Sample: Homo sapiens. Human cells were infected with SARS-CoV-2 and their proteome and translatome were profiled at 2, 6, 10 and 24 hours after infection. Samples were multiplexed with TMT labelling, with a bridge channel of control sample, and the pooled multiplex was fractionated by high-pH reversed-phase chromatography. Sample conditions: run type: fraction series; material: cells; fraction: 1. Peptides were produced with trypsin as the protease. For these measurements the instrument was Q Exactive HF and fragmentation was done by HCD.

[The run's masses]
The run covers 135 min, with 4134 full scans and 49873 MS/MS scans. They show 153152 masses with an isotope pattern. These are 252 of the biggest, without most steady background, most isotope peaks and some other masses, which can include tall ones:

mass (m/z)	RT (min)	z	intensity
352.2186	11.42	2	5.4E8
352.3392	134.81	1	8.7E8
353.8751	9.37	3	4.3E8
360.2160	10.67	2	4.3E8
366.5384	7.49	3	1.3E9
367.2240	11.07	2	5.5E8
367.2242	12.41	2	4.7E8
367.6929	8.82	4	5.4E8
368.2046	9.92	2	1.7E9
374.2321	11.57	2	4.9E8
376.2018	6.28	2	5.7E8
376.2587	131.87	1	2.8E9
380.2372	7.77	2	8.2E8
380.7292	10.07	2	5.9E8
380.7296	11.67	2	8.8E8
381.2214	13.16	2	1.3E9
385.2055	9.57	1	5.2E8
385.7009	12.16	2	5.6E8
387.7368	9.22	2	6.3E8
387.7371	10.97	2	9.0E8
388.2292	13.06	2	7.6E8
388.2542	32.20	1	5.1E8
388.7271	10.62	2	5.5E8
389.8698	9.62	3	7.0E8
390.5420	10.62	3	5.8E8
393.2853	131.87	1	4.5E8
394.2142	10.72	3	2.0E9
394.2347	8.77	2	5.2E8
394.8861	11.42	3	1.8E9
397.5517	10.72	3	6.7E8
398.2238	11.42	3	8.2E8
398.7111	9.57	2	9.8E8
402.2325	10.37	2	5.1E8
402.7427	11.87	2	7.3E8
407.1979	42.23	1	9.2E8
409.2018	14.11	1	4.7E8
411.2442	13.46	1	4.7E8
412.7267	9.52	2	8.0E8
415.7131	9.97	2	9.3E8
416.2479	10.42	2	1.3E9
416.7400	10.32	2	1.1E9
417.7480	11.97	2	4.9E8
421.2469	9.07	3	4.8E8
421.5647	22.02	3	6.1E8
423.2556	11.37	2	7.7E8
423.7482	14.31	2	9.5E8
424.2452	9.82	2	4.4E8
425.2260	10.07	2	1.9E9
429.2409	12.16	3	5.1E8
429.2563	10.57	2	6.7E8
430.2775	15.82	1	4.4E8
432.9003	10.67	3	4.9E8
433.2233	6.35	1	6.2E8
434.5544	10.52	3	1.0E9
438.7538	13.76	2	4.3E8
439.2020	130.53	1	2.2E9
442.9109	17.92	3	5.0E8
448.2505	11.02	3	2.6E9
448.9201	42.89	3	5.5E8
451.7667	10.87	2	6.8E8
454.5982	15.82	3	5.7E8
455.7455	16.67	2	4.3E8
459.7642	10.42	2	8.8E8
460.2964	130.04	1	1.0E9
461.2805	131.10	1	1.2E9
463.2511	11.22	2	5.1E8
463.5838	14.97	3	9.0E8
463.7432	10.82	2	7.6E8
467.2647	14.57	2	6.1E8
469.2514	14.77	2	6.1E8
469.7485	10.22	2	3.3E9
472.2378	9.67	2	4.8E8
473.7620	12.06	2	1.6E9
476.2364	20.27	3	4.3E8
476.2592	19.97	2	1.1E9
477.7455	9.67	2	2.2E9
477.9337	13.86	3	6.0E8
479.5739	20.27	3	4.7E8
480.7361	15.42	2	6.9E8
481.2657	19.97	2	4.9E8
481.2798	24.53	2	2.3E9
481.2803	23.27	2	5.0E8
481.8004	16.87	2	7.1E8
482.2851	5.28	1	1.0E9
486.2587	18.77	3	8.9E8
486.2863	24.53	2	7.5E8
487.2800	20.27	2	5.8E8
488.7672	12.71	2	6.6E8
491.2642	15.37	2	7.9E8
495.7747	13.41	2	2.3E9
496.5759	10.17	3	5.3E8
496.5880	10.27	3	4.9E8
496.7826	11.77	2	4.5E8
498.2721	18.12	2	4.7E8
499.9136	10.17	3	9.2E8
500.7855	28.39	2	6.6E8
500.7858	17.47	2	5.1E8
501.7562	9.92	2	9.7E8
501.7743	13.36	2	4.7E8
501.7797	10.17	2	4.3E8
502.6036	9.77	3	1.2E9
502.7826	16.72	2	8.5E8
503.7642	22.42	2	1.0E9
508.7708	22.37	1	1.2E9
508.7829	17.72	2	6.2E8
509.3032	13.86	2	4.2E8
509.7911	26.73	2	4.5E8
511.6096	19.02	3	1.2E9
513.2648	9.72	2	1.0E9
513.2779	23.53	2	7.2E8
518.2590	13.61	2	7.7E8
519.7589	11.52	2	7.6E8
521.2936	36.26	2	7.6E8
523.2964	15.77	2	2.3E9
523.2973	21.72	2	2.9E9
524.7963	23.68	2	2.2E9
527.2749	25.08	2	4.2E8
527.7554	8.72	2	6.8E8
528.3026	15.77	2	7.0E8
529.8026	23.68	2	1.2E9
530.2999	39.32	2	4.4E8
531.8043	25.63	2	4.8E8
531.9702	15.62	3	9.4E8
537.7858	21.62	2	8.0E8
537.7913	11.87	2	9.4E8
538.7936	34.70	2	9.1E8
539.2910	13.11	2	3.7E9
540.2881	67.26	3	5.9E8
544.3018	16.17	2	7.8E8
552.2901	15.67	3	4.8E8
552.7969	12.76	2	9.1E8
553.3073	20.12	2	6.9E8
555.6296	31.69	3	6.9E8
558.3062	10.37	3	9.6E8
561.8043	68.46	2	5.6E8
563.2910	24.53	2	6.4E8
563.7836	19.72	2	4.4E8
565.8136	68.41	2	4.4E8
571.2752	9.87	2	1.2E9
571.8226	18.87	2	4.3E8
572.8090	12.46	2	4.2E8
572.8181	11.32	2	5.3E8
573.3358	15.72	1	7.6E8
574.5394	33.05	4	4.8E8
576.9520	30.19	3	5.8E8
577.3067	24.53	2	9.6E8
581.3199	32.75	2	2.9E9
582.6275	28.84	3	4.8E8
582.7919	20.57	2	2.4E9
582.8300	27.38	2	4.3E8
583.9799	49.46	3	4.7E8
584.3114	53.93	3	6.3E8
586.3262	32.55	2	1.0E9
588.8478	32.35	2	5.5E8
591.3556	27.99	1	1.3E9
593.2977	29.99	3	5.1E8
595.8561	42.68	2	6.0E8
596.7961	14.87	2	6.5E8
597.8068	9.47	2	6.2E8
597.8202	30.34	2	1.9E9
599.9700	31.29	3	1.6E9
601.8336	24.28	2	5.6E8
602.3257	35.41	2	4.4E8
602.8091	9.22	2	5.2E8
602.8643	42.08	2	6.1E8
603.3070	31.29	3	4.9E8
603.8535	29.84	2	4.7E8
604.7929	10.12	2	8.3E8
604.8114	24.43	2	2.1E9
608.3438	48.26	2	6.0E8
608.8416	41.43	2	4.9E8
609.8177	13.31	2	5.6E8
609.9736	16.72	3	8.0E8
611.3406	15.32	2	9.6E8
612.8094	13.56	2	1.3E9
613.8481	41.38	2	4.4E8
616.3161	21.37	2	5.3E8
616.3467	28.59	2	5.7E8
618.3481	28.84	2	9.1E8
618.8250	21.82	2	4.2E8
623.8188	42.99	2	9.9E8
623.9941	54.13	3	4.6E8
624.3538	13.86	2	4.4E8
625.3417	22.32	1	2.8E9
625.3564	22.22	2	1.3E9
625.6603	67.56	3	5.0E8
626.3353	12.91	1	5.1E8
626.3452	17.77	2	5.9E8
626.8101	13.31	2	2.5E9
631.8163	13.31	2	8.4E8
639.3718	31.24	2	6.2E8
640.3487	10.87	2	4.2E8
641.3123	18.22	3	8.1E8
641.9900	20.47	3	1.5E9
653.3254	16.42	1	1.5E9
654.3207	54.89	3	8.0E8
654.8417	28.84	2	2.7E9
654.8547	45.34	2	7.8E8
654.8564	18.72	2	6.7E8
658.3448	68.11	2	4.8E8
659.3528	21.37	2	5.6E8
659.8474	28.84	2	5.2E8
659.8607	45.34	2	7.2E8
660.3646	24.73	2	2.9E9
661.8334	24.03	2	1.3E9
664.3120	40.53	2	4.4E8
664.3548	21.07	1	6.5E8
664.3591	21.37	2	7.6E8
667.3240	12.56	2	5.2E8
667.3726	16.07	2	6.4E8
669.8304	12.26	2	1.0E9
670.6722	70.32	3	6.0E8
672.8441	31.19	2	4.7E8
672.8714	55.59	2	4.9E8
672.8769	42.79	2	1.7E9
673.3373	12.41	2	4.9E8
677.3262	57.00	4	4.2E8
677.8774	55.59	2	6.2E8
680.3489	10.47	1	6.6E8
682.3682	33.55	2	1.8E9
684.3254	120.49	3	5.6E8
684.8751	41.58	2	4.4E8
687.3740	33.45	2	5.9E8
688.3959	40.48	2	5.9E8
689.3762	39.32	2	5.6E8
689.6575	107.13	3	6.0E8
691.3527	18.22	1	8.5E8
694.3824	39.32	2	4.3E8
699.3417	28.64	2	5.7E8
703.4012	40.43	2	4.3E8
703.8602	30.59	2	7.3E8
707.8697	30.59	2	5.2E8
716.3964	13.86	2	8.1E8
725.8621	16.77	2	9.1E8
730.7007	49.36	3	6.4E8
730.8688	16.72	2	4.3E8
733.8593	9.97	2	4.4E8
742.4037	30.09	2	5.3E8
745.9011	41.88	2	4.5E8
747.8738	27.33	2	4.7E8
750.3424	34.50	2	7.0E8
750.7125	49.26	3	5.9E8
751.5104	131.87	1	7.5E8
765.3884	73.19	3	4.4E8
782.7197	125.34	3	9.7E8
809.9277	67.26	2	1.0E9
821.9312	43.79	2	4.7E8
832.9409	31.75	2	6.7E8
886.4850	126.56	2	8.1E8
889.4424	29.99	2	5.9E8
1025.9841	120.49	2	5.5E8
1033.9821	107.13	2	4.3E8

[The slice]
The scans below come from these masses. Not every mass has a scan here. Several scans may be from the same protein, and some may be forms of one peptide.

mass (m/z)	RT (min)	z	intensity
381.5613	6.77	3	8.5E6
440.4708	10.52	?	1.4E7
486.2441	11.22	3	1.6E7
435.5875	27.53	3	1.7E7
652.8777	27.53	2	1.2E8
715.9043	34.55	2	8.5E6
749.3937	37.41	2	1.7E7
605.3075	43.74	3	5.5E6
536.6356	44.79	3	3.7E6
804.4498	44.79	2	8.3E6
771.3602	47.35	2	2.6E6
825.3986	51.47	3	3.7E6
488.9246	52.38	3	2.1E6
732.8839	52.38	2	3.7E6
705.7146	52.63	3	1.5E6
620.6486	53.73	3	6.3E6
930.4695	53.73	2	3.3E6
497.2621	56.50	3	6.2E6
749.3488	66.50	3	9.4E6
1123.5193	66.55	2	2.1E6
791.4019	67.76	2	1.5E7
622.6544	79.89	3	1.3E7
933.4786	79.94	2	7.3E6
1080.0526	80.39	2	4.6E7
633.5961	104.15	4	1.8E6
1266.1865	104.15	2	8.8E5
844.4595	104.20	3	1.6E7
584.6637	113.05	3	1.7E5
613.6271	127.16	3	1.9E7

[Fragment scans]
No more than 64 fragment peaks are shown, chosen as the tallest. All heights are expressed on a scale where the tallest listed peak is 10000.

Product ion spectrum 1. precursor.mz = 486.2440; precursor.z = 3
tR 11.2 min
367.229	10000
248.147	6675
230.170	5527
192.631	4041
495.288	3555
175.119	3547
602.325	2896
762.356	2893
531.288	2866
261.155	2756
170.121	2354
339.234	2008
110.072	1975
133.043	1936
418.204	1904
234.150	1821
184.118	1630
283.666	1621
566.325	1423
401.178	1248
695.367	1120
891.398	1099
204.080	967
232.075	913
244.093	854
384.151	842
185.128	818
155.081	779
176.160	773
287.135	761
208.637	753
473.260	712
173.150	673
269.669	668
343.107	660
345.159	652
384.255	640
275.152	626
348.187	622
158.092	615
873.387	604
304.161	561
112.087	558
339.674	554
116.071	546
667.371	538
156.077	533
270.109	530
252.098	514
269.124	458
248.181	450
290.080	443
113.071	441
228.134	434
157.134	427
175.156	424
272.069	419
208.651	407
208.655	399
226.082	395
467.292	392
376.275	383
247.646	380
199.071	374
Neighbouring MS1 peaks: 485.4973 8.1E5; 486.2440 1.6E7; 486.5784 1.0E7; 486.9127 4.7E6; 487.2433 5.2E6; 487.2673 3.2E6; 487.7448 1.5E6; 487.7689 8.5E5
Putative peptide: [TMT6plex]-HQAEC[Carbamidomethyl]ALNER
Estimated probability: 99%
Identified fragments: immonium H at 110.072, immonium R-17 at 112.087, immonium C(cam) at 133.043, internal AL-28 at 157.134, y(1)-17 at 158.092, y(1) at 175.119, b(1)^2+ at 184.118, internal AL at 185.128, internal C[Carbamidomethyl]A-28 at 204.080, internal NE-18 at 226.082, internal LN at 228.134, intact tag at 230.170, internal C[Carbamidomethyl]A at 232.075, internal NE at 244.093, b(2)^2+ at 248.147, internal EC[Carbamidomethyl]-18 at 272.069, b(3)-17^2+ at 275.152, b(3)^2+ at 283.666, y(2)-17 at 287.135, internal EC[Carbamidomethyl] at 290.080, y(2) at 304.161, a(1) at 339.234, b(4)-17^2+ at 339.674, internal C[Carbamidomethyl]AL at 345.159, b(4)^2+ at 348.187, b(1) at 367.229, y(3)-17 at 401.178, y(3) at 418.204, a(2) at 467.292, b(2) at 495.288, y(4) at 531.288, b(3) at 566.325, y(5) at 602.325, a(4) at 667.371, b(4) at 695.367, y(6) at 762.356, y(7)-18 at 873.387, y(7) at 891.398

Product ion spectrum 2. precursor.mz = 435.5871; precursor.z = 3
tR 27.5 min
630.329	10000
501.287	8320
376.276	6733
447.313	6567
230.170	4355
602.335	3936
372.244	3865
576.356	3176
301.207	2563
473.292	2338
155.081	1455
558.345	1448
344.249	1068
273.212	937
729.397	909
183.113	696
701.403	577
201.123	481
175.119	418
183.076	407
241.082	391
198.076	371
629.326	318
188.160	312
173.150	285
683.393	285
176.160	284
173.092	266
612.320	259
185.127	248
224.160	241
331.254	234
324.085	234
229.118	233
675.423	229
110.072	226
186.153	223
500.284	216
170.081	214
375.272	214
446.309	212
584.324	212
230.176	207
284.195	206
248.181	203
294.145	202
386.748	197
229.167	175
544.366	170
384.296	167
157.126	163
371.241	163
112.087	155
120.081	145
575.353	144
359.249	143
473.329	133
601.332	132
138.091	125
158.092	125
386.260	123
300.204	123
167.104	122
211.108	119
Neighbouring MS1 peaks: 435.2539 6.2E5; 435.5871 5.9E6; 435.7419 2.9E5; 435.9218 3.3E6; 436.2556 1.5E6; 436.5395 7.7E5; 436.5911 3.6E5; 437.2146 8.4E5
Putative peptide: [TMT6plex]-AAEEVEAK[TMT6plex]
Estimated probability: 99%
Identified fragments: internal EV-28 at 201.123, internal EV-18 at 211.108, y(2)^2+ at 224.160, internal EV at 229.118, intact tag at 230.170, a(1) at 273.212, b(1) at 301.207, a(2) at 344.249, y(1)-17 at 359.249, b(2) at 372.244, y(1) at 376.276, y(2) at 447.313, a(3) at 473.292, b(3) at 501.287, y(3)-18 at 558.345, y(3) at 576.356, a(4) at 602.335, b(4)-18 at 612.320, b(4) at 630.329, y(4) at 675.423, a(5) at 701.403, b(5) at 729.397

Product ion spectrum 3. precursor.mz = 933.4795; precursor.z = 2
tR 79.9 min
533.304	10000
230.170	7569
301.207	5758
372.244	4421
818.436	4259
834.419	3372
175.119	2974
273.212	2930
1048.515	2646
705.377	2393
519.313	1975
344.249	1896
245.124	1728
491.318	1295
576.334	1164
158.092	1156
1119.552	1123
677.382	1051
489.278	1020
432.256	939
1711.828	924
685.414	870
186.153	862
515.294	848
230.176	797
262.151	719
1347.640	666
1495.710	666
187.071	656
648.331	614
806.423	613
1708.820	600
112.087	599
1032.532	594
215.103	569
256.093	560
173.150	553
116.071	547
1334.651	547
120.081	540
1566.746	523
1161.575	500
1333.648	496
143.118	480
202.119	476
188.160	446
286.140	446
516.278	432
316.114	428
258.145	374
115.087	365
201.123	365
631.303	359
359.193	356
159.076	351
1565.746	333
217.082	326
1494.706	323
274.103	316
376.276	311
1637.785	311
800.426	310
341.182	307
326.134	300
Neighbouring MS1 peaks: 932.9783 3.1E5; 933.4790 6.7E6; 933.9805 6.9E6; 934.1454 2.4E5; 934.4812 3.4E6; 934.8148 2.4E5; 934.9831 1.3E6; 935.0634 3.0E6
Putative peptide: [TMT6plex]-AAFGEEVDAVDTGISR
Estimated probability: 99%
Identified fragments: immonium R-17 at 112.087, immonium F at 120.081, y(1)-17 at 158.092, internal TG at 159.076, y(1) at 175.119, internal GE at 187.071, internal IS at 201.123, internal VD at 215.103, internal DT at 217.082, intact tag at 230.170, y(2)-17 at 245.124, internal DTG-18 at 256.093, internal GIS at 258.145, y(2) at 262.151, a(1) at 273.212, internal DTG at 274.103, internal VDA at 286.140, b(1) at 301.207, internal GEE at 316.114, a(2) at 344.249, internal TGIS at 359.193, b(2) at 372.244, y(4) at 432.256, a(3) at 491.318, y(5)-18 at 515.294, y(5)-17 at 516.278, b(3) at 519.313, y(5) at 533.304, b(4) at 576.334, y(6)-17 at 631.303, y(6) at 648.331, a(5) at 677.382, b(5) at 705.377, y(8)-18 at 800.426, a(6) at 806.423, y(8) at 818.436, b(6) at 834.419, y(10) at 1032.532, b(8) at 1048.515, b(9) at 1119.552, y(11) at 1161.575, b(11) at 1333.648, b(11) isotope at 1334.651, y(13) at 1347.640, y(14) at 1494.706, y(15) at 1565.746, y(15) isotope at 1566.746

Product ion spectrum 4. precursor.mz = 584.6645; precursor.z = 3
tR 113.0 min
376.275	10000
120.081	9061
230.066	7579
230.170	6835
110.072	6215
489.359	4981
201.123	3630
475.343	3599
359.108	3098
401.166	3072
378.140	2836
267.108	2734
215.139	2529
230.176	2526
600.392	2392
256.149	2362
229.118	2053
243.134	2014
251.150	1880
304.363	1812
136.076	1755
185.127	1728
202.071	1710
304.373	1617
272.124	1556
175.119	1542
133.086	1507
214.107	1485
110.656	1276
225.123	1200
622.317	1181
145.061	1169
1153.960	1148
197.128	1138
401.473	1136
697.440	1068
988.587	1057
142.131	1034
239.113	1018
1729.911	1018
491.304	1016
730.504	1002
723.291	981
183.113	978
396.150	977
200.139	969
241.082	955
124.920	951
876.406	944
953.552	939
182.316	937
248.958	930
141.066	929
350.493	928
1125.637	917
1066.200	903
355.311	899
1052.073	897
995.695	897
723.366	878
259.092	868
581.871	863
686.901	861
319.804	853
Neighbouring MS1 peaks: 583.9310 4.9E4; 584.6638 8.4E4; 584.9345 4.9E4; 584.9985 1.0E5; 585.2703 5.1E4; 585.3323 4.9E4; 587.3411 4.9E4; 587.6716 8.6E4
Putative peptide: no reliable match

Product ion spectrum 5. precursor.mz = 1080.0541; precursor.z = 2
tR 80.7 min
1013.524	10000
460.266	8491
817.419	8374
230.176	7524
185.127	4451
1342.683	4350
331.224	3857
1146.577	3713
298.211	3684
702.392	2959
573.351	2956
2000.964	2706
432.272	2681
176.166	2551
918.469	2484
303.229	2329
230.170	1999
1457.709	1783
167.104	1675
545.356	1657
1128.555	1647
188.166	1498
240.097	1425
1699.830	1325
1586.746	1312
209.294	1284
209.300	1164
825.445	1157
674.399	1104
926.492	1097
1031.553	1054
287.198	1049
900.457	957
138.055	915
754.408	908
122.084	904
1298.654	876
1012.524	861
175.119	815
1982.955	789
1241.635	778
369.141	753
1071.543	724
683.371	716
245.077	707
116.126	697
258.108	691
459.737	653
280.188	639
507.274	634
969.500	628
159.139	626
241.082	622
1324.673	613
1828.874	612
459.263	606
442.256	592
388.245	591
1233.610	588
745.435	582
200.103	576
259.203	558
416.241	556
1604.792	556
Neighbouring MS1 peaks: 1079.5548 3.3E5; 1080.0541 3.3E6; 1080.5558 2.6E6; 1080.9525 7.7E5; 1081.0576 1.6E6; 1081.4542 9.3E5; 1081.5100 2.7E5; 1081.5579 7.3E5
Putative peptide: not identified

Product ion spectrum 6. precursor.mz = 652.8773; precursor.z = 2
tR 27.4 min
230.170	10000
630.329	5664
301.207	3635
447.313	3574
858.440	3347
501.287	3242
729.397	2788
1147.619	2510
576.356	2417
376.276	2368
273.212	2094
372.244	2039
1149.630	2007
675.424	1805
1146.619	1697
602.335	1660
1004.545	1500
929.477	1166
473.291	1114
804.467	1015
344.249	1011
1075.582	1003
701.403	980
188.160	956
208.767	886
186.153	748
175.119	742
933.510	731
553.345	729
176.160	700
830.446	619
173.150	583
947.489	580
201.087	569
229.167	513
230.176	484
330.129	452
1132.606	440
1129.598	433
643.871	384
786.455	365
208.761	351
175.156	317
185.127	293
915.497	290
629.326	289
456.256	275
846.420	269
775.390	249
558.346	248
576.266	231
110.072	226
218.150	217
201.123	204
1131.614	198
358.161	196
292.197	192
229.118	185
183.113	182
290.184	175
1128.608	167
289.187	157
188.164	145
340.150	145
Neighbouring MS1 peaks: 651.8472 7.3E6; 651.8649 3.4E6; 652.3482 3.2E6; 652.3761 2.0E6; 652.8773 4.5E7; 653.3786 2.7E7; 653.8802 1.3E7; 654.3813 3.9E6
The same neutral mass as scan 2, in a different charge state and at about the same time. Recurring here: that scan's b(2), b(3), b(4), b(5), y(1), y(2), y(3) and y(4).
Putative peptide: [TMT6plex]-AAEEVEAK[TMT6plex]
Estimated probability: 99%
Identified fragments: internal AE at 201.087, internal EV-28 at 201.123, internal EV at 229.118, intact tag at 230.170, a(1) at 273.212, b(1) at 301.207, internal AEE at 330.129, internal EEV-18 at 340.150, a(2) at 344.249, internal EEV at 358.161, b(2) at 372.244, y(1) at 376.276, y(2) at 447.313, a(3) at 473.291, b(3) at 501.287, y(3)-18 at 558.346, y(3) at 576.356, a(4) at 602.335, b(4) at 630.329, parent-18^2+ at 643.871, y(4) at 675.424, a(5) at 701.403, b(5) at 729.397, y(5)-18 at 786.455, y(5) at 804.467, a(6) at 830.446, b(6) at 858.440, y(6)-18 at 915.497, b(7) at 929.477, y(6) at 933.510, y(7) at 1004.545

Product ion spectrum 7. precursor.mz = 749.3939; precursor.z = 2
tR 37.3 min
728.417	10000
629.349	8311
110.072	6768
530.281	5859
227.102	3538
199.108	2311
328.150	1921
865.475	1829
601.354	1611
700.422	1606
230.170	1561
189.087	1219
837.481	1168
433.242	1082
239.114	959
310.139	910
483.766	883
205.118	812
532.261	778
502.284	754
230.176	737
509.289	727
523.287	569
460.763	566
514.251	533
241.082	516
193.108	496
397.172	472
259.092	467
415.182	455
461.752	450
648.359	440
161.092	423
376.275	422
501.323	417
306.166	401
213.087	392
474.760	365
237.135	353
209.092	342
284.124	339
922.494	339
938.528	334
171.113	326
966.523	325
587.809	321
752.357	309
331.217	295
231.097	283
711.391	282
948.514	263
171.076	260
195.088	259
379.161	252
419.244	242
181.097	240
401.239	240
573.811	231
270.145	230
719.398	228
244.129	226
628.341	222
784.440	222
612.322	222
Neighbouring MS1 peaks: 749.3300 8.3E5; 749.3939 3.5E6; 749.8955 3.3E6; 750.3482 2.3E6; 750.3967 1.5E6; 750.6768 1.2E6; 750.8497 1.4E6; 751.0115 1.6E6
Putative peptide: [TMT6plex]-NGEVVHTPETSV
Estimated probability: 99%
Identified fragments: immonium H at 110.072, internal TS-28 at 161.092, internal TS-18 at 171.076, internal TP-28 at 171.113, internal TP-18 at 181.097, internal TS at 189.087, internal TP at 199.108, y(2) at 205.118, internal PE-18 at 209.092, internal ET-18 at 213.087, internal PE at 227.102, intact tag at 230.170, internal ET at 231.097, internal VH at 237.135, internal HT at 239.114, y(3) at 306.166, internal TPE-18 at 310.139, internal TPE at 328.150, b(2) at 401.239, internal PETS at 415.182, b(6)^2+ at 433.242, b(7)-18^2+ at 474.760, b(7)^2+ at 483.766, a(3) at 502.284, y(5)-18 at 514.251, b(8)-18^2+ at 523.287, b(3) at 530.281, y(5) at 532.261, b(9)-18^2+ at 587.809, a(4) at 601.354, b(4)-17 at 612.322, b(4) at 629.349, a(5) at 700.422, b(5)-17 at 711.391, b(5) at 728.417, y(7)-18 at 752.357, a(6) at 837.481, b(6) at 865.475, a(7) at 938.528, b(7)-18 at 948.514, b(7) at 966.523

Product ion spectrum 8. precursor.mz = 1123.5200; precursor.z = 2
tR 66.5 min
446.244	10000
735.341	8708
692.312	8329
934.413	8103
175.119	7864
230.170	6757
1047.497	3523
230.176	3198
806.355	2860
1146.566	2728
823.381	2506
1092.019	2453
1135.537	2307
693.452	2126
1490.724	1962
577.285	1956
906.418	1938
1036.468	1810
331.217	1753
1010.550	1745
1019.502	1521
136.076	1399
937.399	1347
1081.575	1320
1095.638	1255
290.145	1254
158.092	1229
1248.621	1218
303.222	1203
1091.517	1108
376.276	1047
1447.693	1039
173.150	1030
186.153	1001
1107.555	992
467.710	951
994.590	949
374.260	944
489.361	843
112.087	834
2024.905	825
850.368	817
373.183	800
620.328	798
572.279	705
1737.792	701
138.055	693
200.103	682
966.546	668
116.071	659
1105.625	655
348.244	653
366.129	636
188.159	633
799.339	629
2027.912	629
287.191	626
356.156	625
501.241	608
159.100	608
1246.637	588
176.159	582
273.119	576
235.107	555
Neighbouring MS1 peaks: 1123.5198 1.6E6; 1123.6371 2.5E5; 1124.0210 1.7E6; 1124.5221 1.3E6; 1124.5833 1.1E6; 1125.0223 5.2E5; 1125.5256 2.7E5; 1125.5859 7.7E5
Putative peptide: [TMT6plex]-TDMDNQIVVSDYAQM[Oxidation]DR
Estimated probability: 99%
Identified fragments: immonium R-17 at 112.087, immonium Y at 136.076, y(1)-17 at 158.092, y(1) at 175.119, internal AQ at 200.103, intact tag at 230.170, internal YA at 235.107, y(2)-17 at 273.119, y(2) at 290.145, a(1) at 303.222, b(1) at 331.217, internal SDY at 366.129, y(3)-64 at 373.183, b(2) at 446.244, y(4)-64 at 501.241, y(5)-64 at 572.279, b(3) at 577.285, b(4) at 692.312, y(6)-64 at 735.341, y(6) at 799.339, b(5) at 806.355, y(7)-64 at 850.368, a(6) at 906.418, b(6) at 934.413, y(8)-64 at 937.399, a(7) at 1019.502, y(9)-64 at 1036.468, b(7) at 1047.497, parent-64^2+ at 1091.517, parent-64^2+ isotope at 1092.019, y(10)-64 at 1135.537, b(8) at 1146.566, y(11)-64 at 1248.621, b(11) at 1447.693, y(13)-64 at 1490.724

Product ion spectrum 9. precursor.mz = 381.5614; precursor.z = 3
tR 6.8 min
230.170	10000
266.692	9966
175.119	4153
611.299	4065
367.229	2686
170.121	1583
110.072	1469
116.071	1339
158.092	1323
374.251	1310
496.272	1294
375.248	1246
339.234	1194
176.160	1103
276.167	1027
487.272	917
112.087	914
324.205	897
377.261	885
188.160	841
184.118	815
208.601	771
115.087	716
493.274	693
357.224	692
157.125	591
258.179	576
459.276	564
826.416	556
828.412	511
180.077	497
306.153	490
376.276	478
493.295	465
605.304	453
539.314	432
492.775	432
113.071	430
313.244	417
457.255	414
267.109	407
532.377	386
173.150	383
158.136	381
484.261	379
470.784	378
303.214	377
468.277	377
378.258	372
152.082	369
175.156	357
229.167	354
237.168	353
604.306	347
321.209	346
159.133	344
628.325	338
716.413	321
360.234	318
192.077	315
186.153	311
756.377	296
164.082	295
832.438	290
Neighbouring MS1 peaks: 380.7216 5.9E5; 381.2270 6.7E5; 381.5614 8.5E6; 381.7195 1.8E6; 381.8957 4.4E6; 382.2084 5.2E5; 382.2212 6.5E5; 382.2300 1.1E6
Putative peptide: no peptide assigned

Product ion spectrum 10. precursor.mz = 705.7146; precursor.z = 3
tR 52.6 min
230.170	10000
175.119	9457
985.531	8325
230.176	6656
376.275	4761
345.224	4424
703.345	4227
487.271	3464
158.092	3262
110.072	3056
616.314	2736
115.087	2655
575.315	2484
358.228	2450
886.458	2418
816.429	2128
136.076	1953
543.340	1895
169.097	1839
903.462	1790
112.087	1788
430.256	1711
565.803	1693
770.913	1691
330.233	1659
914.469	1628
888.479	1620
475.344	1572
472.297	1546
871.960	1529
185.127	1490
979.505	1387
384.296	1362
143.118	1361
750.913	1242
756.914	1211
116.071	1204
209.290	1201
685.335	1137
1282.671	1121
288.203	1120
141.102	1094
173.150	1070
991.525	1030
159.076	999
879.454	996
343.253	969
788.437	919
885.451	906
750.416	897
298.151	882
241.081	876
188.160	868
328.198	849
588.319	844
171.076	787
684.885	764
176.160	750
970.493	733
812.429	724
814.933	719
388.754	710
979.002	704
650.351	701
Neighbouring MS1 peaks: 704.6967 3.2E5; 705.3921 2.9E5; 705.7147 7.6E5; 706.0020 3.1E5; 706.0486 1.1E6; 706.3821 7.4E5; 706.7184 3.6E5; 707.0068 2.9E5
Putative peptide: [TMT6plex]-QEESLSARPALETEGLR
Estimated probability: 99%
Identified fragments: immonium R-17 at 112.087, internal PA-28 at 141.102, y(1)-17 at 158.092, internal SA at 159.076, internal PA at 169.097, y(1) at 175.119, internal AL at 185.127, intact tag at 230.170, y(2) at 288.203, y(3)-17 at 328.198, a(1) at 330.233, y(3) at 345.224, b(1) at 358.228, b(2) at 487.271, b(8)^2+ at 565.803, y(5) at 575.315, a(3) at 588.319, b(3) at 616.314, y(12)^2+ at 650.351, b(4)-18 at 685.335, b(4) at 703.345, y(14)^2+ at 750.416, y(14)^2+ isotope at 750.913, b(12)^2+ at 770.913, a(5) at 788.437, b(13)-18^2+ at 812.429, y(15)^2+ at 814.933, b(5) at 816.429, y(16)^2+ at 879.454, b(6)-18 at 885.451, y(8) at 888.479, b(6) at 903.462, b(15)^2+ at 914.469, y(9) at 985.531, y(12)-17 at 1282.671

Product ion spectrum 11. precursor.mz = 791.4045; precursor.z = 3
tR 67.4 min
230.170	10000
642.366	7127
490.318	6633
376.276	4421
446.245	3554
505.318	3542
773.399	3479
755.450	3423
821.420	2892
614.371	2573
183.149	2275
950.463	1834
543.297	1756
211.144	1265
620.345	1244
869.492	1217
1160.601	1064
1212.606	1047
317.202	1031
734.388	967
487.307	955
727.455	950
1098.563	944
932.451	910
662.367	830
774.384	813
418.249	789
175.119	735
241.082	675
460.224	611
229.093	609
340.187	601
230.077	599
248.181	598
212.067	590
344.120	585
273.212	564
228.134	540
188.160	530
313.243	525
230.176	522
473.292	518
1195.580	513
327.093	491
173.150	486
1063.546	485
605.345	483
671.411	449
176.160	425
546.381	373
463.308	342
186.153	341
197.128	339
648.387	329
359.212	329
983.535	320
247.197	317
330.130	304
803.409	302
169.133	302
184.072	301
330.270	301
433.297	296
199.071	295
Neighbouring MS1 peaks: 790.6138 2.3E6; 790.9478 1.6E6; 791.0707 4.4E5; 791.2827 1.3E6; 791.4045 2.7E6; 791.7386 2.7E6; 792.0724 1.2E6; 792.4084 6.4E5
Putative peptide: [TMT6plex]-SEPVINNDNPLESNDEK[TMT6plex]
Estimated probability: 99%
Identified fragments: internal PV-28 at 169.133, internal PL-28 at 183.149, internal PV at 197.128, internal PL at 211.144, internal IN at 228.134, internal NN at 229.093, internal ND at 230.077, intact tag at 230.170, b(1) at 317.202, internal PLE at 340.187, internal NND at 344.120, y(1) at 376.276, a(2) at 418.249, b(2) at 446.245, y(2)-18 at 487.307, y(2) at 505.318, b(3) at 543.297, a(4) at 614.371, y(3) at 620.345, b(4) at 642.366, a(5) at 727.455, y(4) at 734.388, b(5) at 755.450, y(5)-18 at 803.409, y(5) at 821.420, b(6) at 869.492, y(6)-18 at 932.451, y(6) at 950.463, b(7) at 983.535, y(7) at 1063.546, b(8) at 1098.563, y(8) at 1160.601, b(9)-17 at 1195.580, b(9) at 1212.606

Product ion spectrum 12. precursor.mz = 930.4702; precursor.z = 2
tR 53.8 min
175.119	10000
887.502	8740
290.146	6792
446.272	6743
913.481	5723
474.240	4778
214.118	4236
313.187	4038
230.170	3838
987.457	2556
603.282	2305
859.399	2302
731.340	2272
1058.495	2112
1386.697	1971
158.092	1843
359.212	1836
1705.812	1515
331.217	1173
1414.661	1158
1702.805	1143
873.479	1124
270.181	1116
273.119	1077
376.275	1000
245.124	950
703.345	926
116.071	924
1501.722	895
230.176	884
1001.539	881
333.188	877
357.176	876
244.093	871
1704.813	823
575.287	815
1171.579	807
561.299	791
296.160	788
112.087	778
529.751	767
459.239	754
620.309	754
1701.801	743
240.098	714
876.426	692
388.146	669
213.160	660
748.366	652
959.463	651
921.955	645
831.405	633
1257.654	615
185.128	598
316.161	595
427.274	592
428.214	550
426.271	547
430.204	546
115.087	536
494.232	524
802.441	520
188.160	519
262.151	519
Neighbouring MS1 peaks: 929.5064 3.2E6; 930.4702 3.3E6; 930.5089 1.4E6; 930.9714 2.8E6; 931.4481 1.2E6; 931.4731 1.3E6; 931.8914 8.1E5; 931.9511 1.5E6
Putative peptide: [TMT6plex]-EDEQQQALQDIASR
Estimated probability: 99%
Identified fragments: immonium R-17 at 112.087, y(1)-17 at 158.092, y(1) at 175.119, internal AL at 185.128, intact tag at 230.170, internal QD at 244.093, y(2)-17 at 245.124, y(2) at 262.151, internal QAL at 313.187, y(3)-17 at 316.161, a(1) at 331.217, y(3) at 333.188, internal LQD at 357.176, b(1) at 359.212, internal ALQD at 428.214, y(4) at 446.272, b(2) at 474.240, y(5) at 561.299, a(3) at 575.287, b(3) at 603.282, a(4) at 703.345, b(4) at 731.340, y(7) at 802.441, a(5) at 831.405, b(5) at 859.399, y(8) at 873.479, parent-17^2+ at 921.955, a(6) at 959.463, b(6) at 987.457, y(9) at 1001.539, b(7) at 1058.495, b(8) at 1171.579, y(11) at 1257.654, y(12) at 1386.697, b(10) at 1414.661, y(13) at 1501.722

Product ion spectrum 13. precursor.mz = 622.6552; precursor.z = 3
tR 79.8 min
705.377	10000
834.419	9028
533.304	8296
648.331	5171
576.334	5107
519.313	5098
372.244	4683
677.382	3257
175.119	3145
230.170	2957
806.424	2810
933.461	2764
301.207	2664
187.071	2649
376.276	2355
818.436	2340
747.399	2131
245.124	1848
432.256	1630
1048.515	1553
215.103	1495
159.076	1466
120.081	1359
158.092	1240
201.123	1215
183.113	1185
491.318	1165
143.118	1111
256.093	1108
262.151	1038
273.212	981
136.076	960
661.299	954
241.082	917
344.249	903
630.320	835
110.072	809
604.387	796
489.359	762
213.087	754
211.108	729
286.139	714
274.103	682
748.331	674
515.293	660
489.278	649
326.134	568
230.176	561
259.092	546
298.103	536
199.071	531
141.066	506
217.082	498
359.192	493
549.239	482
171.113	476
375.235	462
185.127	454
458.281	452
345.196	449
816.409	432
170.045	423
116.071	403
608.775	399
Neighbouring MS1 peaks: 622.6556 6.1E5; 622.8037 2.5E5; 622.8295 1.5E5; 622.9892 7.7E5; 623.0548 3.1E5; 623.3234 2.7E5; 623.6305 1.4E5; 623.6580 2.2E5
Same neutral mass as scan 3, at another charge and at about the same time. Recurring here: scan 3's b(6), b(8), y(1), y(2), y(4), y(5), y(6) and y(8).
Putative peptide: [TMT6plex]-AAFGEEVDAVDTGISR
Estimated probability: 99%
Identified fragments: immonium F at 120.081, internal TG-18 at 141.066, internal AV-28 at 143.118, y(1)-17 at 158.092, internal TG at 159.076, internal AV at 171.113, y(1) at 175.119, internal IS-18 at 183.113, internal GE at 187.071, internal DT-18 at 199.071, internal IS at 201.123, internal VD at 215.103, internal DT at 217.082, intact tag at 230.170, internal EE-18 at 241.082, y(2)-17 at 245.124, internal DTG-18 at 256.093, internal EE at 259.092, y(2) at 262.151, a(1) at 273.212, internal DTG at 274.103, internal VDA at 286.139, b(1) at 301.207, a(2) at 344.249, internal TGIS at 359.192, b(2) at 372.244, y(3) at 375.235, y(4) at 432.256, a(3) at 491.318, y(5)-18 at 515.293, b(3) at 519.313, y(5) at 533.304, b(4) at 576.334, y(6)-18 at 630.320, y(6) at 648.331, a(5) at 677.382, b(5) at 705.377, y(7) at 747.399, a(6) at 806.424, b(6)-18 at 816.409, y(8) at 818.436, b(6) at 834.419, y(9) at 933.461, b(8) at 1048.515

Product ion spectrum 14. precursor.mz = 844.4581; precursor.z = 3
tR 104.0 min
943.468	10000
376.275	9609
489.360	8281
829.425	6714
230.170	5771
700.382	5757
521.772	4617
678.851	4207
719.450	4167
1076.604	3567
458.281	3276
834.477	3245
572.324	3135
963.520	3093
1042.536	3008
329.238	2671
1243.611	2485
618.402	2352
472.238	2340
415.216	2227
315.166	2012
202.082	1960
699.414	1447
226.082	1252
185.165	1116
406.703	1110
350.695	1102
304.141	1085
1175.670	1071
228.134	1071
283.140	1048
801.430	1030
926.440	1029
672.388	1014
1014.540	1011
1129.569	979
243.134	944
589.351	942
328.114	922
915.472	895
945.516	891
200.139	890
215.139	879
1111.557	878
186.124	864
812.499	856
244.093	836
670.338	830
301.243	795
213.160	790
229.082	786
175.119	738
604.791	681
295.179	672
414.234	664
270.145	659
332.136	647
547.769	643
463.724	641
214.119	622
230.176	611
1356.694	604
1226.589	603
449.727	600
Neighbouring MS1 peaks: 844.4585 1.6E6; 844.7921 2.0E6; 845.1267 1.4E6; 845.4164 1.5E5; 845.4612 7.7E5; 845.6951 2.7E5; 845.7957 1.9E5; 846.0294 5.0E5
Putative peptide: [TMT6plex]-VENQENVSNLVIEDTELK[TMT6plex]
Estimated probability: 99%
Identified fragments: internal LV-28 at 185.165, internal NV-28 at 186.124, internal NL-28 at 200.139, internal SN at 202.082, internal LV at 213.160, internal NV at 214.119, internal IE-28 at 215.139, internal EN-18 at 226.082, internal NL at 228.134, intact tag at 230.170, internal IE at 243.134, internal EN at 244.093, a(1) at 301.243, internal SNL at 315.166, b(1) at 329.238, y(1) at 376.275, internal VSNL at 414.234, b(2) at 458.281, y(2) at 489.360, b(3) at 572.324, y(3) at 618.402, a(4) at 672.388, b(4) at 700.382, y(4) at 719.450, a(5) at 801.430, b(5) at 829.425, y(5) at 834.477, a(6) at 915.472, b(6)-17 at 926.440, b(6) at 943.468, y(6)-18 at 945.516, y(6) at 963.520, a(7) at 1014.540, b(7) at 1042.536, y(7) at 1076.604, b(8)-18 at 1111.557, b(8) at 1129.569, y(8) at 1175.670, b(9)-17 at 1226.589, b(9) at 1243.611, b(10) at 1356.694

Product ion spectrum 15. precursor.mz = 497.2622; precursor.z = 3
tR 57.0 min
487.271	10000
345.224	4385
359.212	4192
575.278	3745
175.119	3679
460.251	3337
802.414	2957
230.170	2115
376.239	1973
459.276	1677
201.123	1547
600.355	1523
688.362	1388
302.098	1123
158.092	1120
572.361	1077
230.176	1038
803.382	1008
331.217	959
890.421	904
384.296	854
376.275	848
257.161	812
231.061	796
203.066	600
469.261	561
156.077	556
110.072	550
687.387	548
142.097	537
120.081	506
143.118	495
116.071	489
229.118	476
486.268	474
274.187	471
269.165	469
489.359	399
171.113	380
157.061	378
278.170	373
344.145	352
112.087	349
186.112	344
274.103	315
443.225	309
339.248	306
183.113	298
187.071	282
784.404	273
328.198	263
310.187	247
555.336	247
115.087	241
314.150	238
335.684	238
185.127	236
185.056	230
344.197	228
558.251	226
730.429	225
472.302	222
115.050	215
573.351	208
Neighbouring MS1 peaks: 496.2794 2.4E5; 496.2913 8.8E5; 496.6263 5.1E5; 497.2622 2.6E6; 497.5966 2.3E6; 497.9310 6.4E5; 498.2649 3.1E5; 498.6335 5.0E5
Putative peptide: [TMT6plex]-EQISDIDDAVR
Estimated probability: 99%
Identified fragments: immonium R-17 at 112.087, internal AV-28 at 143.118, y(1)-17 at 158.092, internal AV at 171.113, y(1) at 175.119, internal IS-18 at 183.113, internal SD-18 at 185.056, internal DA at 187.071, internal IS at 201.123, internal SD at 203.066, internal DI at 229.118, intact tag at 230.170, internal DD at 231.061, y(2)-17 at 257.161, y(2) at 274.187, internal DDA at 302.098, y(3)-17 at 328.198, a(1) at 331.217, internal DID at 344.145, y(3) at 345.224, b(1) at 359.212, y(4)-17 at 443.225, a(2) at 459.276, y(4) at 460.251, b(2)-18 at 469.261, b(2) at 487.271, y(5)-17 at 558.251, a(3) at 572.361, y(5) at 575.278, b(3) at 600.355, b(4) at 687.387, y(6) at 688.362, b(5)-18 at 784.404, b(5) at 802.414, y(7) at 803.382, y(8) at 890.421

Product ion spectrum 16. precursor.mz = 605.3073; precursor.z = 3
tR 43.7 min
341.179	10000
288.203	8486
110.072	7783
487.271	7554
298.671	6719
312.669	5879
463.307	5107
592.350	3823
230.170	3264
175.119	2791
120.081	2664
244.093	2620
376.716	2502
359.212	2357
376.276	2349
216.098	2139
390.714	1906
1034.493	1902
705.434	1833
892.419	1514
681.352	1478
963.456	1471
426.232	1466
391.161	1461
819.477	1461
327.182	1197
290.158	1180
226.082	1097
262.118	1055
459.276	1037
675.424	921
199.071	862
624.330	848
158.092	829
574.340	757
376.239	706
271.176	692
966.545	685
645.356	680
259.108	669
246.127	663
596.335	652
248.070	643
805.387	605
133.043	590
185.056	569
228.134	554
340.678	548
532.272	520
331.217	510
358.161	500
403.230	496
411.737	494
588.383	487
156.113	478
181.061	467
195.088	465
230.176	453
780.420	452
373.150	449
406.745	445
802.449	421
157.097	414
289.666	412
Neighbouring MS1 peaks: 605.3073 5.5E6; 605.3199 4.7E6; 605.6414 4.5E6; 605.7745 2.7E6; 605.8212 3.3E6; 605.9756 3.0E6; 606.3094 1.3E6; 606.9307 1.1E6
Putative peptide: [TMT6plex]-EQHGVAASC[Carbamidomethyl]LEDLR
Estimated probability: 99%
Identified fragments: immonium H at 110.072, immonium C(cam) at 133.043, internal GV at 157.097, y(1)-17 at 158.092, y(1) at 175.119, internal HG at 195.088, internal GVA at 228.134, intact tag at 230.170, internal SC[Carbamidomethyl] at 248.070, y(2)-17 at 271.176, y(2) at 288.203, b(3)^2+ at 312.669, a(1) at 331.217, b(4)^2+ at 341.179, internal LED at 358.161, b(1) at 359.212, b(5)^2+ at 390.714, y(3) at 403.230, b(6)^2+ at 426.232, a(2) at 459.276, b(2) at 487.271, y(4) at 532.272, a(3) at 596.335, b(3) at 624.330, y(5) at 645.356, b(4) at 681.352, b(5) at 780.420, y(6) at 805.387, y(7) at 892.419, y(8) at 963.456, y(9) at 1034.493

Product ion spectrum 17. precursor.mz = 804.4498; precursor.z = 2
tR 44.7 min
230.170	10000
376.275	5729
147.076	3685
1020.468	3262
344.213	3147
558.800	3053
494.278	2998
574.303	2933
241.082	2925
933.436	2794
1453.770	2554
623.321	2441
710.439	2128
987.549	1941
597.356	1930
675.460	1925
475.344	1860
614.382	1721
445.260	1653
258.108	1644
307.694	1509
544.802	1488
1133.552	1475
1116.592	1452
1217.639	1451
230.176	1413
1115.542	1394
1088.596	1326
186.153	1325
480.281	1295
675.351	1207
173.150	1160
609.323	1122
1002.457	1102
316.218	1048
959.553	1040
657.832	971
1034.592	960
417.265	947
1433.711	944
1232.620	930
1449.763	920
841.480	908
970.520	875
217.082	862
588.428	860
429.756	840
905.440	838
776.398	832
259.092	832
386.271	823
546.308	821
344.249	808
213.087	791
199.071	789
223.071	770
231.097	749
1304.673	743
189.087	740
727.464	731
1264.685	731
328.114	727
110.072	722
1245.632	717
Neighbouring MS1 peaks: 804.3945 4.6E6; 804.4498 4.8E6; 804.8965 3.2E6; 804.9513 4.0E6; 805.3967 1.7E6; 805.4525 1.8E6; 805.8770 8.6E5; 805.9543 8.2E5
Putative peptide: [TMT6plex]-NTETEESLVK[TMT6plex]
Estimated probability: 99%
Identified fragments: intact tag at 230.170, a(1) at 316.218, b(1) at 344.213, y(1) at 376.275, a(2) at 417.265, b(2) at 445.260, y(2) at 475.344, a(3) at 546.308, b(3) at 574.303, y(3) at 588.428, b(4) at 675.351, y(4) at 675.460, a(6) at 905.440, b(6) at 933.436, b(7)-18 at 1002.457, b(7) at 1020.468, y(7) at 1034.592, b(8)-18 at 1115.542, b(8) at 1133.552, b(9) at 1232.620, y(9) at 1264.685

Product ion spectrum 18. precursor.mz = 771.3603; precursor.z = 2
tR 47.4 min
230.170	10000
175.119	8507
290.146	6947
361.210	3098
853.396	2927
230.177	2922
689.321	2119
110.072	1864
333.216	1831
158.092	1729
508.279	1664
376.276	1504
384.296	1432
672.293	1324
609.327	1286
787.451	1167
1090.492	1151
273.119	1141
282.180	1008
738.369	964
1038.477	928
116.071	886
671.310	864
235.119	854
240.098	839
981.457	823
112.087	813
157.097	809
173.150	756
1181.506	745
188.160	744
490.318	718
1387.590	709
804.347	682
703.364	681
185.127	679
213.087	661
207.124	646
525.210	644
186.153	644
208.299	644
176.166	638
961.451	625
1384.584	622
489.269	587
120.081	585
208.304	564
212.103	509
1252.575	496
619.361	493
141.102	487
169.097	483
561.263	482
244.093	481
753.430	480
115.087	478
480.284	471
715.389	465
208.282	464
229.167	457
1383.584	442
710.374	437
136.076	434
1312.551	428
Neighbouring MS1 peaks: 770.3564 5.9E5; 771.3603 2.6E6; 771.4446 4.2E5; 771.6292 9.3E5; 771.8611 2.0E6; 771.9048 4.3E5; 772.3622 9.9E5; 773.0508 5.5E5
Putative peptide: [TMT6plex]-MFTEDQGVDDR
Estimated probability: 99%
Identified fragments: immonium R-17 at 112.087, immonium F at 120.081, internal GV at 157.097, y(1)-17 at 158.092, y(1) at 175.119, intact tag at 230.170, internal DQ at 244.093, y(2)-17 at 273.119, y(2) at 290.146, a(1) at 333.216, b(1) at 361.210, a(2) at 480.284, b(2) at 508.279, y(5) at 561.263, b(3) at 609.327, y(6)-18 at 671.310, y(6)-17 at 672.293, y(6) at 689.321, a(4) at 710.374, b(4) at 738.369, y(7) at 804.347, b(5) at 853.396, b(6) at 981.457, b(7) at 1038.477, y(10) at 1181.506, b(9) at 1252.575

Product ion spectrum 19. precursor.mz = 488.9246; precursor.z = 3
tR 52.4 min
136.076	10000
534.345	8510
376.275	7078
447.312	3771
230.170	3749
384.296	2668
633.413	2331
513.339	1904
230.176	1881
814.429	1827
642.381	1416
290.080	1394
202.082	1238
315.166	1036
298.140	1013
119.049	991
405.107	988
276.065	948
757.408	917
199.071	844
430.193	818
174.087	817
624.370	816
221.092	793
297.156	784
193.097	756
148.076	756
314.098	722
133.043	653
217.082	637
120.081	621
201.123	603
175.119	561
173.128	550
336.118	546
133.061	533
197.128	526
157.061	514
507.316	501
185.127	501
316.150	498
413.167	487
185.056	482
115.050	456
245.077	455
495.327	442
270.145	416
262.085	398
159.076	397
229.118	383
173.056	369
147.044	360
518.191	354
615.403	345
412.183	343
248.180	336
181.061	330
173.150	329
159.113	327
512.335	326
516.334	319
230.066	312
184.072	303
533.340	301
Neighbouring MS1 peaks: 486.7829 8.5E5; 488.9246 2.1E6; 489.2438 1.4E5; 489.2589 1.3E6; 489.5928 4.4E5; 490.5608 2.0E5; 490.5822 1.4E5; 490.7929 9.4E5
Putative peptide: NSLDC[Carbamidomethyl]EIVSAK[TMT6plex]
Estimated probability: 99%
Identified fragments: immonium C(cam) at 133.043, a(2) at 174.087, b(2)-18 at 184.072, b(2)-17 at 185.056, b(2) at 202.082, intact tag at 230.170, b(3)-18 at 297.156, b(3)-17 at 298.140, b(3) at 315.166, internal SLD at 316.150, y(1) at 376.275, internal DC[Carbamidomethyl]E at 405.107, b(4)-18 at 412.183, b(4)-17 at 413.167, b(4) at 430.193, y(2) at 447.312, y(3)-18 at 516.334, internal LDC[Carbamidomethyl]E at 518.191, y(3) at 534.345, y(4)-18 at 615.403, y(4) at 633.413

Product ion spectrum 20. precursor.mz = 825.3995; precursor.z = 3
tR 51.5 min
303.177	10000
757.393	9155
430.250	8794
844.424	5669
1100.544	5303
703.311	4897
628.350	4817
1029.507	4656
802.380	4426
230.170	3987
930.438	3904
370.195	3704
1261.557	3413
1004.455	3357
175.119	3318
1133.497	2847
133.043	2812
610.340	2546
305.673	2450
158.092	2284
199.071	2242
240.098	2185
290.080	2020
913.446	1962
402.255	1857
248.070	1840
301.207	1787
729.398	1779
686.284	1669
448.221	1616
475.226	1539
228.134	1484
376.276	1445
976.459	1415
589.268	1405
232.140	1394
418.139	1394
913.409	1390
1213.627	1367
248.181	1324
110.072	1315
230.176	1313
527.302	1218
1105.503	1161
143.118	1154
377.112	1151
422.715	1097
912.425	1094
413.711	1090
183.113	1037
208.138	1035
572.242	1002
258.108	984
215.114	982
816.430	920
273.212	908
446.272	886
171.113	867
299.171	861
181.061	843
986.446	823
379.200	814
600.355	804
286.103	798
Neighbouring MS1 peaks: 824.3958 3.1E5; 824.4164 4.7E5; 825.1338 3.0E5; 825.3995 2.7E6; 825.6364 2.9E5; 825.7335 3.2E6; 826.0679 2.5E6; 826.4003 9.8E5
Putative peptide: [TMT6plex]-AEPTESC[Carbamidomethyl]EQIAVQVNNGDAGR
Estimated probability: 99%
Identified fragments: immonium C(cam) at 133.043, internal AV-28 at 143.118, y(1)-17 at 158.092, internal AV at 171.113, y(1) at 175.119, y(2)-17 at 215.114, internal VQ at 228.134, intact tag at 230.170, y(2) at 232.140, internal EQ-18 at 240.098, internal SC[Carbamidomethyl] at 248.070, internal EQ at 258.108, a(1) at 273.212, internal C[Carbamidomethyl]E at 290.080, internal AVQ at 299.171, b(1) at 301.207, y(3) at 303.177, internal ESC[Carbamidomethyl] at 377.112, a(2) at 402.255, internal C[Carbamidomethyl]EQ at 418.139, b(2) at 430.250, y(5) at 475.226, b(3) at 527.302, y(6)-17 at 572.242, y(6) at 589.268, a(4) at 600.355, b(4)-18 at 610.340, b(4) at 628.350, y(7)-17 at 686.284, y(7) at 703.311, a(5) at 729.398, b(5) at 757.393, y(8) at 802.380, a(6) at 816.430, b(6) at 844.424, y(9)-18 at 912.425, y(9)-17 at 913.409, y(9) at 930.438, a(7) at 976.459, b(7)-18 at 986.446, b(7) at 1004.455, y(10) at 1029.507, y(11) at 1100.544, a(8) at 1105.503, b(8) at 1133.497, y(12) at 1213.627, b(9) at 1261.557

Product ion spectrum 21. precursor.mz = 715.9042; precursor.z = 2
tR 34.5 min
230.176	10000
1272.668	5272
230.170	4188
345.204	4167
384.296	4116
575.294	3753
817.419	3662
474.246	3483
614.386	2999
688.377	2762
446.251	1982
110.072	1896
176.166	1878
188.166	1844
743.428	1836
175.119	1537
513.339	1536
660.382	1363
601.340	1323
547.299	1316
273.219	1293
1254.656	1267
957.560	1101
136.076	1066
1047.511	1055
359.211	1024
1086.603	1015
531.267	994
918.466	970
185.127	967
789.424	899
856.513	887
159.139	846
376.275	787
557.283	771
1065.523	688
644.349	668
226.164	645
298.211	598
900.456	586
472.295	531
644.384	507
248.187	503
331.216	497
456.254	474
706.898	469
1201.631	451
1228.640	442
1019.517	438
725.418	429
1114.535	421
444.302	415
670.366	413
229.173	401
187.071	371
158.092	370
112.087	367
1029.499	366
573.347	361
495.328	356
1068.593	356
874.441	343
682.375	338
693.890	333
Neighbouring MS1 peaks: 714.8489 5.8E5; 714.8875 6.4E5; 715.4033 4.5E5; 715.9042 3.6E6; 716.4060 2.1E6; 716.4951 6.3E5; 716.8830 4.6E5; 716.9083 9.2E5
Putative peptide: [TMT6plex]-WDLVLEDRR
Estimated probability: 70%
Identified fragments: immonium R-17 at 112.087, y(1)-17 at 158.092, y(1) at 175.119, intact tag at 230.170, y(2) at 331.216, y(3) at 446.251, b(2) at 531.267, y(4)-18 at 557.283, y(4) at 575.294, b(3) at 644.349, y(5)-18 at 670.366, y(5) at 688.377, parent-18^2+ at 706.898, b(4)-18 at 725.418, b(4) at 743.428, b(5) at 856.513

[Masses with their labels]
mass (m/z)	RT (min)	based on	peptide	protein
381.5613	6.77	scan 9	unknown	-
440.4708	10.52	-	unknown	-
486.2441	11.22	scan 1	[TMT6plex]-HQAEC[Carbamidomethyl]ALNER	NCK2
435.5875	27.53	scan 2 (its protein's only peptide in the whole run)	[TMT6plex]-AAEEVEAK[TMT6plex]	CHCHD3 (rests on one peptide)
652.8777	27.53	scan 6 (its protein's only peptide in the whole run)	[TMT6plex]-AAEEVEAK[TMT6plex]	CHCHD3 (rests on one peptide)
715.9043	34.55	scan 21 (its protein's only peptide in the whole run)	[TMT6plex]-WDLVLEDRR (uncertain)	DMAC2, if the peptide is right (rests on one peptide)
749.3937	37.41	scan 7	[TMT6plex]-NGEVVHTPETSV	SLC16A3
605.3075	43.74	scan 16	[TMT6plex]-EQHGVAASC[Carbamidomethyl]LEDLR	DFFA
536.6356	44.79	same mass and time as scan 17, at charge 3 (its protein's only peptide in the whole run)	[TMT6plex]-NTETEESLVK[TMT6plex]	GUK1 (rests on one peptide)
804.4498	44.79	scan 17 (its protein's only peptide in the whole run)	[TMT6plex]-NTETEESLVK[TMT6plex]	GUK1 (rests on one peptide)
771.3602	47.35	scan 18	[TMT6plex]-MFTEDQGVDDR	SP100
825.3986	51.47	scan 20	[TMT6plex]-AEPTESC[Carbamidomethyl]EQIAVQVNNGDAGR	SP100
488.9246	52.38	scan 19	NSLDC[Carbamidomethyl]EIVSAK[TMT6plex]	CAP1
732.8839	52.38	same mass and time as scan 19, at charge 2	NSLDC[Carbamidomethyl]EIVSAK[TMT6plex]	CAP1
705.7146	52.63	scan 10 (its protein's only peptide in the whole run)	[TMT6plex]-QEESLSARPALETEGLR	SELENOS (rests on one peptide)
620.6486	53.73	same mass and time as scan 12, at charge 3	[TMT6plex]-EDEQQQALQDIASR	LIG3
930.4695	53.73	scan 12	[TMT6plex]-EDEQQQALQDIASR	LIG3
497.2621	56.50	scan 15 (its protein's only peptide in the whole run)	[TMT6plex]-EQISDIDDAVR	SUB1 (rests on one peptide)
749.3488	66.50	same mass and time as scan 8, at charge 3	[TMT6plex]-TDMDNQIVVSDYAQM[Oxidation]DR	CCT4
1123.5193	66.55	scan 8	[TMT6plex]-TDMDNQIVVSDYAQM[Oxidation]DR	CCT4
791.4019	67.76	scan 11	[TMT6plex]-SEPVINNDNPLESNDEK[TMT6plex]	SP100
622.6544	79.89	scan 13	[TMT6plex]-AAFGEEVDAVDTGISR	DFFA
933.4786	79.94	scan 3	[TMT6plex]-AAFGEEVDAVDTGISR	DFFA
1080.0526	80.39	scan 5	unknown	-
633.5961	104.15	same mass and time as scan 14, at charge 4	[TMT6plex]-VENQENVSNLVIEDTELK[TMT6plex]	CAP1
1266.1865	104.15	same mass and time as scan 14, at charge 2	[TMT6plex]-VENQENVSNLVIEDTELK[TMT6plex]	CAP1
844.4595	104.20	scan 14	[TMT6plex]-VENQENVSNLVIEDTELK[TMT6plex]	CAP1
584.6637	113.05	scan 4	unknown	-
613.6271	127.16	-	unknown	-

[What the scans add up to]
- Scans 3, 13 and 16: 2 peptides of DNA fragmentation factor subunit alpha (DFFA, O00273). These scans cover residues 30-43 and 214-229 of its 331 residues.
- Scans 11, 18 and 20: 3 peptides of Nuclear autoantigen Sp-100 (SP100, P23497). These scans cover residues 37-47, 242-262 and 350-366 of its 879 residues.
- Scans 14 and 19: 2 peptides of Adenylyl cyclase-associated protein 1 (CAP1, Q01518). These scans cover residues 331-348 and 423-433 of its 475 residues.